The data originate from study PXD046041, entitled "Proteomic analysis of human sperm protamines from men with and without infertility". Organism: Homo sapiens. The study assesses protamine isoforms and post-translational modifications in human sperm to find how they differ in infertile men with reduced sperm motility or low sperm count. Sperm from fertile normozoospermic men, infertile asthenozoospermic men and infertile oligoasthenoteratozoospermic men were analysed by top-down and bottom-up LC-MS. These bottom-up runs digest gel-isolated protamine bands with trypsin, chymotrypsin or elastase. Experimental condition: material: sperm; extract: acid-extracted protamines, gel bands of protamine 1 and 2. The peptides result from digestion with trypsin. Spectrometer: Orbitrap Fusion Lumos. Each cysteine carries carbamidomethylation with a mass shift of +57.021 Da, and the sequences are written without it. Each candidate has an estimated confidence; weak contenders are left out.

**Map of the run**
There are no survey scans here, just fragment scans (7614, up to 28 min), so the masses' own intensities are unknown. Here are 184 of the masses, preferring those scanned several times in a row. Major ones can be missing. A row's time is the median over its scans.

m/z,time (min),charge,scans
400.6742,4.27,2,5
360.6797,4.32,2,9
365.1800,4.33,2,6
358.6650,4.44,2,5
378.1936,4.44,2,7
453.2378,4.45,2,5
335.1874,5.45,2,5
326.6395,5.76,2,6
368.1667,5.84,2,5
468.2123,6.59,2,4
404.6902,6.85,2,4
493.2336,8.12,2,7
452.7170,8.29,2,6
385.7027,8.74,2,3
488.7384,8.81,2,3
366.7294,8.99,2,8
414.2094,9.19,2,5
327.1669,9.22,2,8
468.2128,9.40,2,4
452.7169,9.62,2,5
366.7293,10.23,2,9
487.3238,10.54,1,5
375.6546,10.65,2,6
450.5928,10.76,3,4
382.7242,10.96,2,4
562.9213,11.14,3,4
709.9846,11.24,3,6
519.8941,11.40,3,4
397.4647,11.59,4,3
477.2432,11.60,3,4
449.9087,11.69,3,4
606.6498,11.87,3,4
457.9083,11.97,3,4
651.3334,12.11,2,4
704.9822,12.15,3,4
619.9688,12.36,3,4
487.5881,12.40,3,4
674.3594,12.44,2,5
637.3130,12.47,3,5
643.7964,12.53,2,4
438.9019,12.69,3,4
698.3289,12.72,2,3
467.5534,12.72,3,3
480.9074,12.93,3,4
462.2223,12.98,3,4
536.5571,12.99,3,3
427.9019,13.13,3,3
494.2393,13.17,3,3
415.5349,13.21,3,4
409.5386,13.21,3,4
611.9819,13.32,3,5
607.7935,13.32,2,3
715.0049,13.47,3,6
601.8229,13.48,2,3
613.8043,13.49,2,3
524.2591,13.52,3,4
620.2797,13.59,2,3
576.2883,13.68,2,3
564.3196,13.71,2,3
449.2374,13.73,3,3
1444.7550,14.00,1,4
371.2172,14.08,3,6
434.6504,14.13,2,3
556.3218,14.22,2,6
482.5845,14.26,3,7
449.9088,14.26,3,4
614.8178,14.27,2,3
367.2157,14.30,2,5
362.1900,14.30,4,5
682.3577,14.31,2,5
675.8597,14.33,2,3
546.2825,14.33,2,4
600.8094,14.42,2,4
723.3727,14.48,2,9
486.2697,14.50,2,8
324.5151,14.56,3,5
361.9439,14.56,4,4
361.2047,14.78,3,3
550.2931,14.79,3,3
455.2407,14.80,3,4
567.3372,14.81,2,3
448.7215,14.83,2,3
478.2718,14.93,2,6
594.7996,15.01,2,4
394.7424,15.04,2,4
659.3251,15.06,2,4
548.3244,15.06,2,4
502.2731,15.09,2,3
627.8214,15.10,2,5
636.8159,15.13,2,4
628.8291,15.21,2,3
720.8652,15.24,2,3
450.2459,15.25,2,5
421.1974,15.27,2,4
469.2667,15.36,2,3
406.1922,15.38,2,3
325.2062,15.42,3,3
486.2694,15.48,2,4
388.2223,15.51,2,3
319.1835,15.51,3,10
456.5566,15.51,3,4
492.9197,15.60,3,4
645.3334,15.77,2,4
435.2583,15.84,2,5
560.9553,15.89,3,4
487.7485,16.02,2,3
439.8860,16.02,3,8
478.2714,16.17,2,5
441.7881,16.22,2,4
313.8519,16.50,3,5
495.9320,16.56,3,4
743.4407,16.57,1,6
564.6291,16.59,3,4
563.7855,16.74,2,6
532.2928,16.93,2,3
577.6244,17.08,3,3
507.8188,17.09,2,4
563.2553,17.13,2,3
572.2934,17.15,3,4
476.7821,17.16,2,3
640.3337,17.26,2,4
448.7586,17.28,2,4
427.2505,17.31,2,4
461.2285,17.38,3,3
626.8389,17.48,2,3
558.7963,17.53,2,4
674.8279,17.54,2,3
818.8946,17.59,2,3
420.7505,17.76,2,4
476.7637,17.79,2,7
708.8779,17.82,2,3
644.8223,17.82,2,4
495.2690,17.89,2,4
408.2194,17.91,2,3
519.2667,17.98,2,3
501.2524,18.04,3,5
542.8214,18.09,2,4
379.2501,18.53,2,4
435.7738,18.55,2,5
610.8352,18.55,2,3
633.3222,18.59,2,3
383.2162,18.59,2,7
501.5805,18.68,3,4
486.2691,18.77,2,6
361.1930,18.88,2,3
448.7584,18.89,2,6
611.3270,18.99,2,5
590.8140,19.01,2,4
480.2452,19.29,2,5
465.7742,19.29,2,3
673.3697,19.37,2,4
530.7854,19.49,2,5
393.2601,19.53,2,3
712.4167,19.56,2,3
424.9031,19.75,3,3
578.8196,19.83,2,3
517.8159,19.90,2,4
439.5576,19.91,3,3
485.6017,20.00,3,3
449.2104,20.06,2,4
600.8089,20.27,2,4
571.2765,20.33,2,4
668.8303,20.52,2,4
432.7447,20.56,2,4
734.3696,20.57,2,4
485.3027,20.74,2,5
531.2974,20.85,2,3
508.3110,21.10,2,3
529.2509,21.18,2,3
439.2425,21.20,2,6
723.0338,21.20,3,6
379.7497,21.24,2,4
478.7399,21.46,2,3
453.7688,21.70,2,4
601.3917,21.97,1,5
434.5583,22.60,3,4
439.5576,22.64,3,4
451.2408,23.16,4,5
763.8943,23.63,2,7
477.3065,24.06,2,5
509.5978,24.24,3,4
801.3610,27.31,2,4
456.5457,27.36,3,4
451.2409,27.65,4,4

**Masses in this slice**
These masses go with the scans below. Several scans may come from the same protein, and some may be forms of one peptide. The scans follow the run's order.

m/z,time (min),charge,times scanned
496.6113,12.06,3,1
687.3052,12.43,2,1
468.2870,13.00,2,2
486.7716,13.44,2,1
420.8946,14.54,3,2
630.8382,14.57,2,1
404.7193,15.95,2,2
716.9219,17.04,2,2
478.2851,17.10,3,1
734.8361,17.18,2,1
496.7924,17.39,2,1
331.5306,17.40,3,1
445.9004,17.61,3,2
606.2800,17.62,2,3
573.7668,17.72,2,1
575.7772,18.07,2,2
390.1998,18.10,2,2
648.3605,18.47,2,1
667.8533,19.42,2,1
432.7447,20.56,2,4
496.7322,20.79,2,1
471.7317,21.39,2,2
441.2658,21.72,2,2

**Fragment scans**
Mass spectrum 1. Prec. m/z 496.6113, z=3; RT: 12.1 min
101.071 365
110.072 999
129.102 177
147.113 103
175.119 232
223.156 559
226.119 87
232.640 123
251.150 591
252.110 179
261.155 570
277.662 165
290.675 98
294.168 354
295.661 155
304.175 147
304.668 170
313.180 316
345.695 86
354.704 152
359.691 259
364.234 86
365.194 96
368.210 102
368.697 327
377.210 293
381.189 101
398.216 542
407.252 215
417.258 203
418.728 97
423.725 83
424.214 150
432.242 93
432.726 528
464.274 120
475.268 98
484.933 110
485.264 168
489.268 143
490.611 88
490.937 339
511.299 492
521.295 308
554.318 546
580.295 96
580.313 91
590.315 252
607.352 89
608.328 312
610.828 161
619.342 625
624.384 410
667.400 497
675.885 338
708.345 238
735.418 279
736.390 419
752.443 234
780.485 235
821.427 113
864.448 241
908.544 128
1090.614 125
Peak labels:
- y1, 175.119
- y7++, 432.242
- y8++, 489.268
- y9, 1090.614
- y10++, 619.342
- b2, 251.150
- b3, 398.216
- b4, 511.299
- b5++, 313.180
- y6-NH3++, 359.691
- y7-NH3++, 423.725
- y10-NH3++, 610.828
- b5-NH3, 608.328
- b5-H2O++, 304.175
- b5-NH3++, 304.668
- b6-H2O, 735.418
- a2, 223.156
- p-H2O+++, 490.611
- p-NH3+++, 490.937
- int QP, 226.119
- imm Q, 101.071
- imm H, 110.072
Likeliest peptide: IHFLNKTQPHPR
Posterior probability: 25%

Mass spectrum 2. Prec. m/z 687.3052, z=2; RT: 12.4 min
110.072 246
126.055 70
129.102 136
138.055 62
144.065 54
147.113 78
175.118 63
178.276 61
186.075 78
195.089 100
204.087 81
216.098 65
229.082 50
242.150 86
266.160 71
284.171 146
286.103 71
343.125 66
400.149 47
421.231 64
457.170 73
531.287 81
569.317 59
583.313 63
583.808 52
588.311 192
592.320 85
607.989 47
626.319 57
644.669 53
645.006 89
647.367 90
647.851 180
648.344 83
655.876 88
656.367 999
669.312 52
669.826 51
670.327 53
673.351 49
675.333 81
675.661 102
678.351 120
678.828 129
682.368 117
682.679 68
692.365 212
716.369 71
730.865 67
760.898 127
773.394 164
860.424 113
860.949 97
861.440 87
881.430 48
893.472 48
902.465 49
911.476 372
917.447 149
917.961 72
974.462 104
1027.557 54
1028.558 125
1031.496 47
Peak labels:
- y1, 175.118
- y5, 531.287
- y6, 588.311
- y8, 716.369
- y9, 773.394
- y10, 860.424
- y11, 917.447
- y12, 974.462
- y13, 1031.496
- b2, 229.082
- b3, 286.103
- b4, 343.125
- b5, 400.149
- b6, 457.170
Likeliest peptide: [Acetyl]-ADGGGGGSGGAGPASTR
Posterior probability: 99%

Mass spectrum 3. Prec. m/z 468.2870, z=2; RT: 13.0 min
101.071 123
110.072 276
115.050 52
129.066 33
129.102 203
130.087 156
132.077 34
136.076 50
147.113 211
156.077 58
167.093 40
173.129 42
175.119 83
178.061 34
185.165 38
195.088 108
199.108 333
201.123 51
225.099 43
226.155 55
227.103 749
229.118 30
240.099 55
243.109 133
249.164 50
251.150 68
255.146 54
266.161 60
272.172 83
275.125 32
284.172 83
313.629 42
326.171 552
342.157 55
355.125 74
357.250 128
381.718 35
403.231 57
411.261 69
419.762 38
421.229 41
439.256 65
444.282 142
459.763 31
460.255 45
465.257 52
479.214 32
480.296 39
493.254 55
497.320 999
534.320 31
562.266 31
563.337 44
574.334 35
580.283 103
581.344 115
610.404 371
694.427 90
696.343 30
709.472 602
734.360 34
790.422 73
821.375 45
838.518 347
Peak labels:
- y1, 175.119
- y2, 272.172
- y4, 497.320
- y4++, 249.164
- y5, 610.404
- y6, 709.472
- y7, 838.518
- y7++, 419.762
- b2, 227.103
- b3, 326.171
- b4, 439.256
- y2-NH3, 255.146
- y4-NH3, 480.296
- a2, 199.108
- a4, 411.261
- int EV-CO, 201.123
- int PK, 226.155
- int EV, 229.118
Likeliest peptide: PEVLPKPR
Posterior probability: 99%

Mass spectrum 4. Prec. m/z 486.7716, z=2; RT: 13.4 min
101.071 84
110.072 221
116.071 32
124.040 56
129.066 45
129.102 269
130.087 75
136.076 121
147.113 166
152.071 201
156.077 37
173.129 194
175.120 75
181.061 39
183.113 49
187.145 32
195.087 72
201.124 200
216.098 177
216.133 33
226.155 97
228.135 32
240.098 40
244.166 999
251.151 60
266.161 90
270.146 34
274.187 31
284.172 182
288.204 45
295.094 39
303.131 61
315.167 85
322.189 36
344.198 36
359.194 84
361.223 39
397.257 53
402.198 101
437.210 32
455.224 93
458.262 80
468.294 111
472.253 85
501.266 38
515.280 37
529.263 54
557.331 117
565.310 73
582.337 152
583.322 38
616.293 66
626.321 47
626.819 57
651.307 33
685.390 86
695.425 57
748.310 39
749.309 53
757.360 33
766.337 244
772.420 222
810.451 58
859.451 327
Peak labels:
- y1, 147.113
- y2, 244.166
- y3, 359.194
- y4, 458.262
- y5, 557.331
- y6, 685.390
- y7, 772.420
- y8, 859.451
- b2, 201.124
- b5, 515.280
- y1-H2O, 129.102
- y1-NH3, 130.087
- y2-H2O, 226.155
- b2-H2O, 183.113
- b3-H2O, 270.146
- a2, 173.129
- int SQ, 216.098
- int QV, 228.135
- int SSQ, 303.131
- int SQV, 315.167
- int SSQV, 402.198
- imm Q, 101.071
Likeliest peptide: ISSQVVDPK
Posterior probability: 99%

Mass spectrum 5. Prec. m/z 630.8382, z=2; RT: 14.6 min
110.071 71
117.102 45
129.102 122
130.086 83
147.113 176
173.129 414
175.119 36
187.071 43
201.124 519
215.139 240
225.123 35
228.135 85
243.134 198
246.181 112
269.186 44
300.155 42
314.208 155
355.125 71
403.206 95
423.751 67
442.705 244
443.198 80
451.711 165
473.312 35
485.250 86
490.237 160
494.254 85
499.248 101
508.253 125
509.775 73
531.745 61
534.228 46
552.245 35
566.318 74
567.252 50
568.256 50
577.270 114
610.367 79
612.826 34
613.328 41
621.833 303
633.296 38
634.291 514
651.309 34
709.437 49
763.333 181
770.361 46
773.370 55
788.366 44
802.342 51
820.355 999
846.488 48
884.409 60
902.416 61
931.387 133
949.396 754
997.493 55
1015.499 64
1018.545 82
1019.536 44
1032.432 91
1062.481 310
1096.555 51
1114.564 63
Peak labels:
- y1, 147.113
- y2, 246.181
- y4, 473.312
- y5, 610.367
- y6, 709.437
- y7, 846.488
- y7++, 423.751
- y9, 1018.545
- y9++, 509.775
- y10++, 566.318
- b2, 243.134
- b3, 300.155
- b5, 552.245
- b6, 651.309
- b7, 788.366
- b8, 902.416
- b8++, 451.711
- b9, 1015.499
- b9++, 508.253
- b10, 1114.564
- y1-H2O, 129.102
- y1-NH3, 130.086
- b2-H2O, 225.123
- b5-H2O, 534.228
- b6-H2O, 633.296
- b7-H2O, 770.361
- b8-H2O, 884.409
- b8-H2O++, 442.705
- b8-NH3++, 443.198
- b9-H2O, 997.493
- b9-H2O++, 499.248
- b10-H2O, 1096.555
- a2, 215.139
- p-H2O++, 621.833
- imm H, 110.071
Likeliest peptide: ELGDHVHNLVK
Posterior probability: 99%
Apparently also in the isolation window: SLLEGEGSSGGGGR (2+, m/z 631.80): y1 175.119, b2 201.124, b3 314.208, y5 403.206, y6 490.237, y7 577.270, y8 634.291, y9 763.333, b8 773.370, y10 820.355, y11 949.396, y12 1062.481

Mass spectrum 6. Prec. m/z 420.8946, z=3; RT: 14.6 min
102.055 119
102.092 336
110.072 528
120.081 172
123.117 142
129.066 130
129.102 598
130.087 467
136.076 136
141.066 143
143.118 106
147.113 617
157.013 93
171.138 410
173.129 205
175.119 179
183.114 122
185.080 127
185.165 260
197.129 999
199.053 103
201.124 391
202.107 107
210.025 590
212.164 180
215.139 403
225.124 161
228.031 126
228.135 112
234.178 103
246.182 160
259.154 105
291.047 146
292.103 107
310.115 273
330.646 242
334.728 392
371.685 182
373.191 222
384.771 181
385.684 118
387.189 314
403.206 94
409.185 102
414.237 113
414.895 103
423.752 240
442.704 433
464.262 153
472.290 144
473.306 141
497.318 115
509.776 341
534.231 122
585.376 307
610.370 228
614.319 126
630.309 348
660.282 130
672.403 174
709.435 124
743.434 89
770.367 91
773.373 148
The same neutral mass as scan 5, in a different charge state and at about the same time. The peaks in common include that scan's y1, y2, y4, y5, y6, y7++ and y9++.
Peak labels:
- y1, 147.113
- y2, 246.182
- y4, 473.306
- y5, 610.370
- y6, 709.435
- y7++, 423.752
- y9++, 509.776
- y1-H2O, 129.102
- y1-NH3, 130.087
- b2-H2O, 225.124
- b5-H2O, 534.231
- b7-H2O, 770.367
- b7-H2O++, 385.684
- b8-H2O++, 442.704
- a1, 102.055
- a2, 215.139
- p-H2O+++, 414.895
- int GDH, 310.115
- int GDHV, 409.185
- int VHNL, 464.262
- imm H, 110.072
Likeliest peptide: ELGDHVHNLVK
Posterior probability: 99%

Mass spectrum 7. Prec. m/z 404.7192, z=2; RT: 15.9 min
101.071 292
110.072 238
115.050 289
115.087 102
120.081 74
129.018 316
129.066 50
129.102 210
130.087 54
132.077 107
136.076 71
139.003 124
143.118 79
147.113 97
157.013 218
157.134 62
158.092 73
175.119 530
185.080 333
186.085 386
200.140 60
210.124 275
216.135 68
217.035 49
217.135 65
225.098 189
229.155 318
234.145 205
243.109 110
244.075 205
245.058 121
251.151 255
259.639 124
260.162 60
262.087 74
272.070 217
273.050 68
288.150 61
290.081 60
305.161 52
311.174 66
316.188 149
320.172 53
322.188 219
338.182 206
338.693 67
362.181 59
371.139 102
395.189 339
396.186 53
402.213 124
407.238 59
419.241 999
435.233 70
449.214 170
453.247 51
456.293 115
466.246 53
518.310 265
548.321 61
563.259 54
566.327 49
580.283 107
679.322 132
Peak labels:
- y2, 229.155
- y3, 316.188
- y4, 453.247
- y5, 566.327
- b2, 115.050
- b3, 243.109
- b6, 580.283
- y4-H2O, 435.233
- y5-H2O, 548.321
- y6-H2O++, 338.693
- b3-H2O, 225.098
- b4-H2O, 338.182
- b6-NH3, 563.259
- imm Q, 101.071
- imm H, 110.072
Likeliest peptide: GGQLHSPL
Posterior probability: 98%

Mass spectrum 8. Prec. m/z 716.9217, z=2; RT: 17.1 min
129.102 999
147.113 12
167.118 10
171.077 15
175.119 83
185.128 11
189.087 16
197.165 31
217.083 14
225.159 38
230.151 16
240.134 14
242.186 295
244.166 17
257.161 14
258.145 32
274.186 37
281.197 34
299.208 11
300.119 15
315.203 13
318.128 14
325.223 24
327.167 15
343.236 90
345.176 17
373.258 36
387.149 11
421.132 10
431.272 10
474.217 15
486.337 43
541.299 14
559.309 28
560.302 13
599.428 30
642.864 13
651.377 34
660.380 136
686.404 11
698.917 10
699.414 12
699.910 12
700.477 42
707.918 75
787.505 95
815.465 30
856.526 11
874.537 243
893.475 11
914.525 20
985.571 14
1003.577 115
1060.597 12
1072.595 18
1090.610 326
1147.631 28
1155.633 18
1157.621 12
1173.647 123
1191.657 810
Peak labels:
- y1, 175.119
- y2, 274.186
- y3, 373.258
- y4, 486.337
- y5, 599.428
- y6, 700.477
- y7, 787.505
- y8, 874.537
- y9, 1003.577
- y10, 1090.610
- y11, 1191.657
- y12++, 660.380
- b2, 242.186
- b3, 343.236
- b5, 559.309
- b10, 1060.597
- y2-NH3, 257.161
- y8-H2O, 856.526
- y9-H2O, 985.571
- y10-H2O, 1072.595
- y11-H2O, 1173.647
- y12-H2O++, 651.377
- b2-NH3, 225.159
- b3-H2O, 325.223
- b5-H2O, 541.299
- p-H2O++, 707.918
- int TS-H2O, 171.077
- int TS, 189.087
- int SE, 217.083
- int KT, 230.151
- int TSE-H2O, 300.119
- int TSE, 318.128
Likeliest peptide: LKTSESSTILVVR
Posterior probability: 99%

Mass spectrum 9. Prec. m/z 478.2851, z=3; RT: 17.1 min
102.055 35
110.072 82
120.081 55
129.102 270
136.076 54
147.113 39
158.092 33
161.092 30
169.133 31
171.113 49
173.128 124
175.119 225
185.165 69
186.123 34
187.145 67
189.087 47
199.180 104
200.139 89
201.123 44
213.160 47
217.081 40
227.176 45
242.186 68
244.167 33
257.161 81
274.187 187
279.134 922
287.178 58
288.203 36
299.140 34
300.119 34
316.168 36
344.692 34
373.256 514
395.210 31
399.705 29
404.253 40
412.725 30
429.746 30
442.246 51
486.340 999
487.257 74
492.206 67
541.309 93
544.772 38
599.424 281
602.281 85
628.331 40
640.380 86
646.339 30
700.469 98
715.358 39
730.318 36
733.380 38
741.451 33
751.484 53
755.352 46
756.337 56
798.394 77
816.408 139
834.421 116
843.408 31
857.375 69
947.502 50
Same neutral mass as scan 8, in a different charge state and at about the same time. Recurring here: scan 8's b2, y1, y2, y3, y4, y5 and y6.
Peak labels:
- y1, 175.119
- y2, 274.187
- y3, 373.256
- y4, 486.340
- y5, 599.424
- y6, 700.469
- b2, 242.186
- b6, 646.339
- b8, 834.421
- b9, 947.502
- y1-NH3, 158.092
- y2-NH3, 257.161
- b6-H2O, 628.331
- b7-H2O, 715.358
- b8-H2O, 816.408
- int TS-CO, 161.092
- int LV-CO, 185.165
- int TS, 189.087
- int IL-CO, 199.180
- int LV, 213.160
- int SE, 217.081
- int IL, 227.176
- imm E, 102.055
Likeliest peptide: LKTSESSTILVVR
Posterior probability: 98%

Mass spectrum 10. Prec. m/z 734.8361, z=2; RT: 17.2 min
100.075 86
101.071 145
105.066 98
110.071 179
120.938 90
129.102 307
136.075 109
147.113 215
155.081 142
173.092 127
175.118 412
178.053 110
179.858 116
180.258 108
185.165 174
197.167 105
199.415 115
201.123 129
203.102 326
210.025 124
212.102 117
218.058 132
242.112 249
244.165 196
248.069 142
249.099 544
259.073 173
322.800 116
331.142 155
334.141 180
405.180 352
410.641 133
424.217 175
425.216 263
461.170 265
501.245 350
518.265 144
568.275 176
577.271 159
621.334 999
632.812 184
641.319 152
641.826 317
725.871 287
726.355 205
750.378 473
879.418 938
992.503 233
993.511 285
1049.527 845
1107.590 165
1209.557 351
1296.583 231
Peak labels:
- y1, 175.118
- y3, 425.216
- y5, 621.334
- y6, 750.378
- y7, 879.418
- y8, 992.503
- y9, 1049.527
- y10, 1209.557
- y11, 1296.583
- b2, 173.092
- b2-H2O, 155.081
- b3-H2O, 242.112
- int CG, 218.058
- int SC, 248.069
- int CGL, 331.142
- imm Y, 136.075
- y8 13C, 993.511
Likeliest peptide: ATSCGLEEPVSYR
Posterior probability: 90%

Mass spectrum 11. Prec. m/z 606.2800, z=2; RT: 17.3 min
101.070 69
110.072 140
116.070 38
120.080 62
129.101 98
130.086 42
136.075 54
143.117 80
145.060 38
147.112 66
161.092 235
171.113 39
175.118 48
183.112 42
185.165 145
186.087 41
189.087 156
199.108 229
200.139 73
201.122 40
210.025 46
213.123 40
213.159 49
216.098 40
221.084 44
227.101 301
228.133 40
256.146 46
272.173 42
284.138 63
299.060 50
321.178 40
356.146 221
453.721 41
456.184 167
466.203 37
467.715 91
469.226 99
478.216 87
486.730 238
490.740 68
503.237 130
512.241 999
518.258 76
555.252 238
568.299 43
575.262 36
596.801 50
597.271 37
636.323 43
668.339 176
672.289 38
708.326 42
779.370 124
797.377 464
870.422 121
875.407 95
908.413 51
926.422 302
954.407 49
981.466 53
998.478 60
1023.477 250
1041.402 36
Peak labels:
- y4, 456.184
- y5, 555.252
- y6, 668.339
- y7, 797.377
- y8, 926.422
- y9, 1023.477
- y9++, 512.241
- b2, 189.087
- b8, 870.422
- y7-H2O, 779.370
- y8-H2O, 908.413
- y9-H2O++, 503.237
- a2, 161.092
- p-H2O++, 597.271
- int LV-CO, 185.165
- int PE-CO, 199.108
- int LV, 213.159
- int PE, 227.101
- int PEE, 356.146
- int VNDH, 466.203
- int PEEL, 469.226
- int PEELV, 568.299
- imm H, 110.072
Likeliest peptide: TSPEELVNDHA
Posterior probability: 99%

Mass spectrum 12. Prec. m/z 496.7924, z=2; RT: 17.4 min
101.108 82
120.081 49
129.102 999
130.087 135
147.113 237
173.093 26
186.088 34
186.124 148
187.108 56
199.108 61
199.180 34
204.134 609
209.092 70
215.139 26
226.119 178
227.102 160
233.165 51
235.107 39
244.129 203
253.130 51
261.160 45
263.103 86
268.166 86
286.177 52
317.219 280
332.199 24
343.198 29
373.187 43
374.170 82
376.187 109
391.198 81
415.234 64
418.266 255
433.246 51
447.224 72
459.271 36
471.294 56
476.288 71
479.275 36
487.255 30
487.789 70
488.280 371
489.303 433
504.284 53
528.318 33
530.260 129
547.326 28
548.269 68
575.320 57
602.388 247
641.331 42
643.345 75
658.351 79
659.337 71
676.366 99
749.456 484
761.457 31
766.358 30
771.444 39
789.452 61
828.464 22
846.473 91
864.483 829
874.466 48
Peak labels:
- y1, 147.113
- y2, 204.134
- y3, 317.219
- y4, 418.266
- y5, 489.303
- y6, 602.388
- y7, 749.456
- y8, 864.483
- b2, 244.129
- b3, 391.198
- b4, 504.284
- b5, 575.320
- b6, 676.366
- b7, 789.452
- b8, 846.473
- y1-H2O, 129.102
- y1-NH3, 130.087
- y2-H2O, 186.124
- y2-NH3, 187.108
- y5-H2O, 471.294
- b2-H2O, 226.119
- b2-NH3, 227.102
- b3-H2O, 373.187
- b3-NH3, 374.170
- b4-NH3, 487.255
- b6-H2O, 658.351
- b6-NH3, 659.337
- b7-H2O, 771.444
- b8-H2O, 828.464
- a1, 101.108
- a4, 476.288
- a5, 547.326
- a7, 761.457
- p-H2O++, 487.789
- p-NH3++, 488.280
- int AT, 173.093
- int TL, 215.139
- int FI-CO, 233.165
- int DF-CO, 235.107
- int FI, 261.160
- int DF, 263.103
- int IAT-H2O, 268.166
- int IAT, 286.177
- int FIA, 332.199
- int ATLG, 343.198
- int DFI, 376.187
- int FIAT, 433.246
- int DFIA, 447.224
- imm F, 120.081
Likeliest peptide: KDFIATLGK
Posterior probability: 99%

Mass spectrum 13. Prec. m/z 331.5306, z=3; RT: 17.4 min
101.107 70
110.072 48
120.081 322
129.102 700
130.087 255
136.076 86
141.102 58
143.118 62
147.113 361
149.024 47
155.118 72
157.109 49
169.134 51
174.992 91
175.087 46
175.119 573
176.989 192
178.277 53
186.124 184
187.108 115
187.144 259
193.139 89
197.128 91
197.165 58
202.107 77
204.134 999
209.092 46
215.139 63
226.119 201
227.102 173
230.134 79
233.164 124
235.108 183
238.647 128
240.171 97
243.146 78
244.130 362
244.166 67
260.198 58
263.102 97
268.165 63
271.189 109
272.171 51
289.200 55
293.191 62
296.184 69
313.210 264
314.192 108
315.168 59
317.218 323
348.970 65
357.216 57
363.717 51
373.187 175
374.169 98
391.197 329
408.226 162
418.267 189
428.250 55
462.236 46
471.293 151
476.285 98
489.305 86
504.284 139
The same neutral mass as scan 12, in a different charge state and at about the same time. The peaks in common include scan 12's b2, b3, b4, y1, y2, y3, y4 and y5.
Peak labels:
- y1, 147.113
- y2, 204.134
- y3, 317.218
- y4, 418.267
- y5, 489.305
- b2, 244.130
- b3, 391.197
- b4, 504.284
- y1-H2O, 129.102
- y1-NH3, 130.087
- y2-H2O, 186.124
- y2-NH3, 187.108
- y5-H2O, 471.293
- b2-H2O, 226.119
- b2-NH3, 227.102
- b3-H2O, 373.187
- b3-NH3, 374.169
- a1, 101.107
- a4, 476.285
- int TL-CO, 187.144
- int TL-H2O, 197.128
- int TL, 215.139
- int DF-CO, 235.108
- int DF, 263.102
- imm F, 120.081
Likeliest peptide: KDFIATLGK
Posterior probability: 99%

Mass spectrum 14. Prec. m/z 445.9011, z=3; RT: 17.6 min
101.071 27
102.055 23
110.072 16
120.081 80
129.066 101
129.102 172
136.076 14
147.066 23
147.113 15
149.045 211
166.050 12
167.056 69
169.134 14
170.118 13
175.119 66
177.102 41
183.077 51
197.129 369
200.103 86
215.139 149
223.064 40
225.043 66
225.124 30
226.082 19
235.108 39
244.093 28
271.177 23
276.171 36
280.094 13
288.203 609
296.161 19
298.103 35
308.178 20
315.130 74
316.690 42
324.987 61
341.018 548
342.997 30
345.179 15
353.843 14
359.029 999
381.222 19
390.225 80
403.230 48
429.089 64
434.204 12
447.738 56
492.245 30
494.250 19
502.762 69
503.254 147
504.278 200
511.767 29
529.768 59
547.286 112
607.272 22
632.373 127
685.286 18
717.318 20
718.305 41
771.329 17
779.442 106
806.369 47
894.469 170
Peak labels:
- y1, 175.119
- y2, 288.203
- y3, 403.230
- y4, 504.278
- y5, 632.373
- y5++, 316.690
- y6, 779.442
- y6++, 390.225
- y7, 894.469
- y7++, 447.738
- y8++, 511.767
- y9++, 547.286
- y2-NH3, 271.177
- y5-NH3++, 308.178
- y6-H2O++, 381.222
- y8-H2O++, 502.762
- y8-NH3++, 503.254
- b2-H2O, 225.124
- b3-H2O, 296.161
- a1, 102.055
- a2, 215.139
- int AQD, 315.130
- int KTD, 345.179
- int DFKT, 492.245
- imm Q, 101.071
- imm F, 120.081
Likeliest peptide: EIAQDFKTDLR
Posterior probability: 99%

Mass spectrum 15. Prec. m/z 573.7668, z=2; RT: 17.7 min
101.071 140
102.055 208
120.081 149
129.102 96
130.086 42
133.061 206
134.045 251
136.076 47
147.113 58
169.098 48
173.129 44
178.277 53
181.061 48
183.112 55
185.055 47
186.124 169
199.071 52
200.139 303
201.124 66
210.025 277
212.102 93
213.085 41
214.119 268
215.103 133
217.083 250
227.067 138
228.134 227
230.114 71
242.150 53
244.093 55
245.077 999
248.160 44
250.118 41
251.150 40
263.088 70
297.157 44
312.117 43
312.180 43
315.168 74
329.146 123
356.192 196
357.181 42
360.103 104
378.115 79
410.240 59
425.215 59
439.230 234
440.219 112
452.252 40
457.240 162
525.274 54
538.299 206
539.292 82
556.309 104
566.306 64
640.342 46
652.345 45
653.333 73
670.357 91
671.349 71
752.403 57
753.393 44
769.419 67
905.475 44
Peak labels:
- y1, 134.045
- y2, 263.088
- y3, 378.115
- b2, 228.134
- b3, 356.192
- b4, 457.240
- b5, 556.309
- b6, 670.357
- b7, 769.419
- y2-H2O, 245.077
- y3-H2O, 360.103
- b4-H2O, 439.230
- b4-NH3, 440.219
- b5-H2O, 538.299
- b6-H2O, 652.345
- a2, 200.139
- int TV-CO, 173.129
- int TV-H2O, 183.112
- int VN-CO, 186.124
- int TV, 201.124
- int QT-H2O, 212.102
- int VN, 214.119
- int VD, 215.103
- int QT, 230.114
- int LQ, 242.150
- int TVN-H2O, 297.157
- int TVN, 315.168
- int NVD, 329.146
- imm Q, 101.071
- imm E, 102.055
Likeliest peptide: NLQTVNVDEN[Deamidated]
Posterior probability: 98%

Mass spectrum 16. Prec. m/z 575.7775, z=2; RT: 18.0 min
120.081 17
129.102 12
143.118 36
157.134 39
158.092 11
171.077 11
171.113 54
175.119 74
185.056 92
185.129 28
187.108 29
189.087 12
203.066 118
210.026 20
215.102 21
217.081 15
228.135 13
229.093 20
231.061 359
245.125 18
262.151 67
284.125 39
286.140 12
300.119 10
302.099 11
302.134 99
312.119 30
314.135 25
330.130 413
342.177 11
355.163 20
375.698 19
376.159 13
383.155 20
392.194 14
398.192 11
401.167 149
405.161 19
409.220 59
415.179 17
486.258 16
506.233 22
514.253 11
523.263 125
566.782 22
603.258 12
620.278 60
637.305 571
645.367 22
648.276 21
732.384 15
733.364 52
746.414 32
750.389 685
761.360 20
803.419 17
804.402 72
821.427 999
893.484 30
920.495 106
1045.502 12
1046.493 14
Peak labels:
- y1, 175.119
- y2, 262.151
- y3, 409.220
- y4, 523.263
- y5, 637.305
- y6, 750.389
- y6++, 375.698
- y7, 821.427
- y8, 920.495
- b2, 231.061
- b3, 330.130
- b4, 401.167
- b5, 514.253
- y1-NH3, 158.092
- y2-NH3, 245.125
- y3-NH3, 392.194
- y4-NH3, 506.233
- y5-NH3, 620.278
- y6-H2O, 732.384
- y6-NH3, 733.364
- y7-H2O, 803.419
- y7-NH3, 804.402
- b3-H2O, 312.119
- b4-H2O, 383.155
- a2, 203.066
- a3, 302.134
- a5, 486.258
- int VA-CO, 143.118
- int AL-CO, 157.134
- int VA, 171.113
- int AL, 185.129
- int DV-CO, 187.108
- int DV, 215.102
- int LN, 228.135
- int NN, 229.093
- int DVA, 286.140
- int LNN, 342.177
- int NNF, 376.159
- imm F, 120.081
Likeliest peptide: DDVALNNFSR
Posterior probability: 99%

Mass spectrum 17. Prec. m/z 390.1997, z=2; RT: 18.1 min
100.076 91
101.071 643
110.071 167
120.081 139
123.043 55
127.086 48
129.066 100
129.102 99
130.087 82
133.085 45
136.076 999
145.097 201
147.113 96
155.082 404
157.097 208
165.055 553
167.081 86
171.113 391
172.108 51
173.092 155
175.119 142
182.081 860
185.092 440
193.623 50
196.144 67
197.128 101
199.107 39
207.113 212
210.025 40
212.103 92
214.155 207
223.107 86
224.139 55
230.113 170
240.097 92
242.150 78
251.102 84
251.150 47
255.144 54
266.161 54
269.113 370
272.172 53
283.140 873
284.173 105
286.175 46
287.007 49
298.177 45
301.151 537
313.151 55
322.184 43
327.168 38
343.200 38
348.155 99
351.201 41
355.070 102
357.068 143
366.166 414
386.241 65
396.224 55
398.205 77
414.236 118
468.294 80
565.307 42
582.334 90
Peak labels:
- y1, 182.081
- y2, 269.113
- y3, 366.166
- b2, 173.092
- b3, 301.151
- b4, 414.236
- y2-H2O, 251.102
- y3-H2O, 348.155
- b2-H2O, 155.082
- b3-H2O, 283.140
- b4-H2O, 396.224
- a2, 145.097
- a4, 386.241
- int PS-CO, 157.097
- int PS-H2O, 167.081
- int PS, 185.092
- int TQ-H2O, 212.103
- int QI-CO, 214.155
- int TQ, 230.113
- int QI, 242.150
- int IPS, 298.177
- int TQI, 343.200
- imm Q, 101.071
- imm Y, 136.076
Likeliest peptide: ATQIPSY
Posterior probability: 98%

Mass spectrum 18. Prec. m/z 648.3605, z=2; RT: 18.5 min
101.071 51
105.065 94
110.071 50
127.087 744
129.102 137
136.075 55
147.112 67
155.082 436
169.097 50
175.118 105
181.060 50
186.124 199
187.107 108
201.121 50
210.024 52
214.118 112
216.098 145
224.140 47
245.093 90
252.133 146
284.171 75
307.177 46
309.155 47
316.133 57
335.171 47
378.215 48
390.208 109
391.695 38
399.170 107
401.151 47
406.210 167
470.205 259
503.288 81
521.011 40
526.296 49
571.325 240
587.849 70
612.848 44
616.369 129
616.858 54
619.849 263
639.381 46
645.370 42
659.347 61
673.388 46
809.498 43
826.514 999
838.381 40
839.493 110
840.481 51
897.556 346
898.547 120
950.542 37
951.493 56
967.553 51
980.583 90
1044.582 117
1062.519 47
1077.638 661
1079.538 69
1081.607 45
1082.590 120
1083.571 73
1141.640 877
Peak labels:
- y1, 175.118
- y3, 390.208
- y4, 503.288
- y5, 616.369
- y7, 826.514
- y8, 897.556
- y9, 1044.582
- y10, 1141.640
- y10++, 571.325
- y11++, 619.849
- b2, 155.082
- b3, 252.133
- b4, 399.170
- b5, 470.205
- y7-NH3, 809.498
- y9-CH4SO, 980.583
- y10-CH4SO, 1077.638
- y11-CH4SO++, 587.849
- b4-CH4SO, 335.171
- b5-CH4SO, 406.210
- a2, 127.087
- a3, 224.140
- int AP, 169.097
- int IS, 201.121
- int SQ, 216.098
- int PM[Oxidation], 245.093
- int PM[Oxidation]A, 316.133
- imm Q, 101.071
Likeliest peptide: GPPM[Oxidation]APIIISQR
Posterior probability: 99%

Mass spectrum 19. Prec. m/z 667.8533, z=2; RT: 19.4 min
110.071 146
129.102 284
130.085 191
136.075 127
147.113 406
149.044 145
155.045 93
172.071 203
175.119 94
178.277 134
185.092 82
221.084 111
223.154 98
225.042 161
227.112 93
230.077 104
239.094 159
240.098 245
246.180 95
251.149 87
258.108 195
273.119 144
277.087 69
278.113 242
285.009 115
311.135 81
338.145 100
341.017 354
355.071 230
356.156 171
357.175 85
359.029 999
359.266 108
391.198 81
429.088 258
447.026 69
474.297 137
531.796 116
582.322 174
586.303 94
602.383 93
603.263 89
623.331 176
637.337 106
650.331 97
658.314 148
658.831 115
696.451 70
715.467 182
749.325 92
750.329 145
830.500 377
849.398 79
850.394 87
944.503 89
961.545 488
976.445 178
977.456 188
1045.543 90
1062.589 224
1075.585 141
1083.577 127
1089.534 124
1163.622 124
Peak labels:
- y1, 147.113
- y2, 246.180
- y3, 359.266
- y4, 474.297
- y5, 602.383
- y6, 715.467
- y7, 830.500
- y8, 961.545
- y9, 1062.589
- y9++, 531.796
- y10, 1163.622
- y10++, 582.322
- b2, 172.071
- b3, 273.119
- b9, 976.445
- b10, 1089.534
- y1-H2O, 129.102
- y1-NH3, 130.085
- y8-NH3, 944.503
- y9-NH3, 1045.543
- b2-NH3, 155.045
- b4-H2O, 356.156
- b9 13C, 977.456
Likeliest peptide: GNTTMDIKDLVK
Posterior probability: 99%

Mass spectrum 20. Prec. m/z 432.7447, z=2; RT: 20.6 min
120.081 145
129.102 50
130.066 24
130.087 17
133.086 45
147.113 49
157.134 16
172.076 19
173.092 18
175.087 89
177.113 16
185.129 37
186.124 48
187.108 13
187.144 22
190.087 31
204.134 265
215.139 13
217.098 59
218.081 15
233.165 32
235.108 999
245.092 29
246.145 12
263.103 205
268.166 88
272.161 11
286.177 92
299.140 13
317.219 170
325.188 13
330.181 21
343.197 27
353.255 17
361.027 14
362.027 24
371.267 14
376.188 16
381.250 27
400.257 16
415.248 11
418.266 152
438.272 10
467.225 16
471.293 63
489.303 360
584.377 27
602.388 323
Against scan 13, the neutral mass is about 128.10 Da lighter. Shared peaks include scan 13's y1, y2, y3, y4 and y5. Shifted by that mass: that scan's b3 to 263.103 (b2 here), b4 to 376.188 (b3 here).
Peak labels:
- y1, 147.113
- y2, 204.134
- y3, 317.219
- y4, 418.266
- y5, 489.303
- y6, 602.388
- b2, 263.103
- b3, 376.188
- y1-H2O, 129.102
- y1-NH3, 130.087
- y2-H2O, 186.124
- y2-NH3, 187.108
- y4-H2O, 400.257
- y5-H2O, 471.293
- y6-H2O, 584.377
- b2-H2O, 245.092
- a2, 235.108
- int IA-CO, 157.134
- int AT, 173.092
- int IA, 185.129
- int TL-CO, 187.144
- int TL, 215.139
- int IAT-H2O, 268.166
- int TLG, 272.161
- int IAT, 286.177
- int ATLG, 343.197
- imm F, 120.081
Likeliest peptide: DFIATLGK
Posterior probability: 99%

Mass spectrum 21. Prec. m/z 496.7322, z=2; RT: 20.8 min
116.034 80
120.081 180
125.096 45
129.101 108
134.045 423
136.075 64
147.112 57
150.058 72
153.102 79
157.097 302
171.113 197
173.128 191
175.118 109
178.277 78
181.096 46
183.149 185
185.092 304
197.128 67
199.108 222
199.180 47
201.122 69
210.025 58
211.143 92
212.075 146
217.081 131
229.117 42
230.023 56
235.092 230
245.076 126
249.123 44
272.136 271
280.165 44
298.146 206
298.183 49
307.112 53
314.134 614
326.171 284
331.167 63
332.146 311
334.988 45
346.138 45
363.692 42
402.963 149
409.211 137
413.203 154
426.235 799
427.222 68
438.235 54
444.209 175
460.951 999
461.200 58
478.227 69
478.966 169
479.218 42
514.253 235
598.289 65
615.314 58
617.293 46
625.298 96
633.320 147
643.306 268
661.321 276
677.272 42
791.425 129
Peak labels:
- y1, 134.045
- y2, 235.092
- y3, 332.146
- y4, 479.218
- b2, 185.092
- b4, 413.203
- b5, 514.253
- b6, 661.321
- y1-H2O, 116.034
- y2-H2O, 217.081
- y3-H2O, 314.134
- y4-H2O, 461.200
- y6-H2O, 677.272
- b3-H2O, 280.165
- b6-H2O, 643.306
- a2, 157.097
- int PID, 326.171
- int PIDT, 427.222
- imm F, 120.081
Likeliest peptide: SPIDTFPTD
Posterior probability: 99%

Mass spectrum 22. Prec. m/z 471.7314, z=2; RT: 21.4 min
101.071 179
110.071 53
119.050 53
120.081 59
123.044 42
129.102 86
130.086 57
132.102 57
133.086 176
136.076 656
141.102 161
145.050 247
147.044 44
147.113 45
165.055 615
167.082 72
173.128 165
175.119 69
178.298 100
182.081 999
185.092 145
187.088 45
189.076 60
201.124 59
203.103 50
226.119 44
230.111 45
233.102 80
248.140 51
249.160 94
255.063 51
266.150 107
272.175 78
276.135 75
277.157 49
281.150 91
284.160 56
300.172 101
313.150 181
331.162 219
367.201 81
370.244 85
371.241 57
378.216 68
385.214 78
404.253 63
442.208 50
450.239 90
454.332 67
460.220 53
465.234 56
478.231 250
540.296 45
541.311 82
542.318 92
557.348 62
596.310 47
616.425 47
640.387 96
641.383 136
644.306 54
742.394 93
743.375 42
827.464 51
Peak labels:
- y1, 182.081
- y2, 281.150
- y4, 465.234
- b2, 203.103
- b3, 331.162
- b4, 478.231
- b2-H2O, 185.092
- b3-H2O, 313.150
- b4-H2O, 460.220
- b6-H2O, 644.306
- b7-H2O, 743.375
- a4, 450.239
- int PSV-H2O, 266.150
- int PSV, 284.160
- imm Q, 101.071
- imm F, 120.081
- imm Y, 136.076
Likeliest peptide: TTQFPSVY
Posterior probability: 99%

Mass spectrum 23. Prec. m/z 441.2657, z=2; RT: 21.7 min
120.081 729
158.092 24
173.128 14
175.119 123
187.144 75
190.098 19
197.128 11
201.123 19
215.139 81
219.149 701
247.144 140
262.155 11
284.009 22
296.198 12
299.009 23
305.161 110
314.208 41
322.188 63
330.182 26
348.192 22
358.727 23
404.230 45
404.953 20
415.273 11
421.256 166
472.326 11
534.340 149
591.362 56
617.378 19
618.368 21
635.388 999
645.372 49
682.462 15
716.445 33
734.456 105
Peak labels:
- y1, 175.119
- y2, 322.188
- y3, 421.256
- y4, 534.340
- y5, 635.388
- y6, 734.456
- b2, 247.144
- b3, 348.192
- y1-NH3, 158.092
- y2-NH3, 305.161
- y3-NH3, 404.230
- y5-H2O, 617.378
- y6-H2O, 716.445
- y6-H2O++, 358.727
- b3-H2O, 330.182
- a2, 219.149
- int VT-CO, 173.128
- int TL-CO, 187.144
- int TL-H2O, 197.128
- int VT, 201.123
- int TL, 215.139
- int VTL-H2O, 296.198
- int VTL, 314.208
- imm F, 120.081
Likeliest peptide: FVTLVFR
Posterior probability: 99%

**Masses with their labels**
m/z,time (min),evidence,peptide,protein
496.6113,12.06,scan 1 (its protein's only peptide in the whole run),IHFLNKTQPHPR (only a guess),"MEIOSIN, if the peptide is right (rests on one peptide)"
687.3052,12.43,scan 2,[Acetyl]-ADGGGGGSGGAGPASTR,BOD1L2
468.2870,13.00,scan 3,PEVLPKPR,COX6C
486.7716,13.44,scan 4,ISSQVVDPK,BOD1L2
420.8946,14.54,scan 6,ELGDHVHNLVK,FTMT
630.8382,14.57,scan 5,ELGDHVHNLVK,FTMT
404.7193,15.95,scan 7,GGQLHSPL,FAM209A
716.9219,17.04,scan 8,LKTSESSTILVVR,SPANXC (or a close relative)
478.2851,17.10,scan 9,LKTSESSTILVVR,SPANXC (or a close relative)
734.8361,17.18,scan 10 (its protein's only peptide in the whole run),ATSCGLEEPVSYR,SPACA4 (rests on one peptide)
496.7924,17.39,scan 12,KDFIATLGK,ACP3
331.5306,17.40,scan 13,KDFIATLGK,ACP3
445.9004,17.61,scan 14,EIAQDFKTDLR,H3-3A (or a close relative)
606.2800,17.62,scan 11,TSPEELVNDHA,SPANXC (or a close relative)
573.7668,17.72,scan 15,NLQTVNVDEN[Deamidated],RPL31
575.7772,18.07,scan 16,DDVALNNFSR,FTMT
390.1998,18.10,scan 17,ATQIPSY,ACP3
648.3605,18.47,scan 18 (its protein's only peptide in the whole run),GPPM[Oxidation]APIIISQR,TSBP1 (or a close relative) (rests on one peptide)
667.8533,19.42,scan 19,GNTTMDIKDLVK,CABYR
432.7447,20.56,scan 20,DFIATLGK,ACP3
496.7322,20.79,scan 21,SPIDTFPTD,ACP3
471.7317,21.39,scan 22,TTQFPSVY,CABYR
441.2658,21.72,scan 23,FVTLVFR,ACP3

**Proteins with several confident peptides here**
- Scans 2 and 4: 2 peptides of Biorientation of chromosomes in cell division protein 1-like 2 (BOD1L2, Q8IYS8). These scans cover residues 2-18 and 119-127 of its 172 residues.
- Scans 5, 6 and 16: 2 peptides of Ferritin, mitochondrial (FTMT, Q8N4E7). These scans cover residues 104-113 and 207-217 of its 242 residues.
- Scans 8, 9 and 11: 2 peptides of Sperm protein associated with the nucleus on the X chromosome C (SPANXC, Q9NY87). These scans cover residues 42-54 and 62-72 of its 97 residues. Each could also come from a close relative.
- Scans 12, 13, 17, 20, 21 and 23: 5 peptides of Prostatic acid phosphatase (ACP3, P15309). These scans cover residues 37-43, 48-56, 185-193 and 274-280 of its 386 residues.
- Scans 19 and 22: 2 peptides of Calcium-binding tyrosine phosphorylation-regulated protein (CABYR, O75952). These scans cover residues 49-60 and 119-126 of its 493 residues.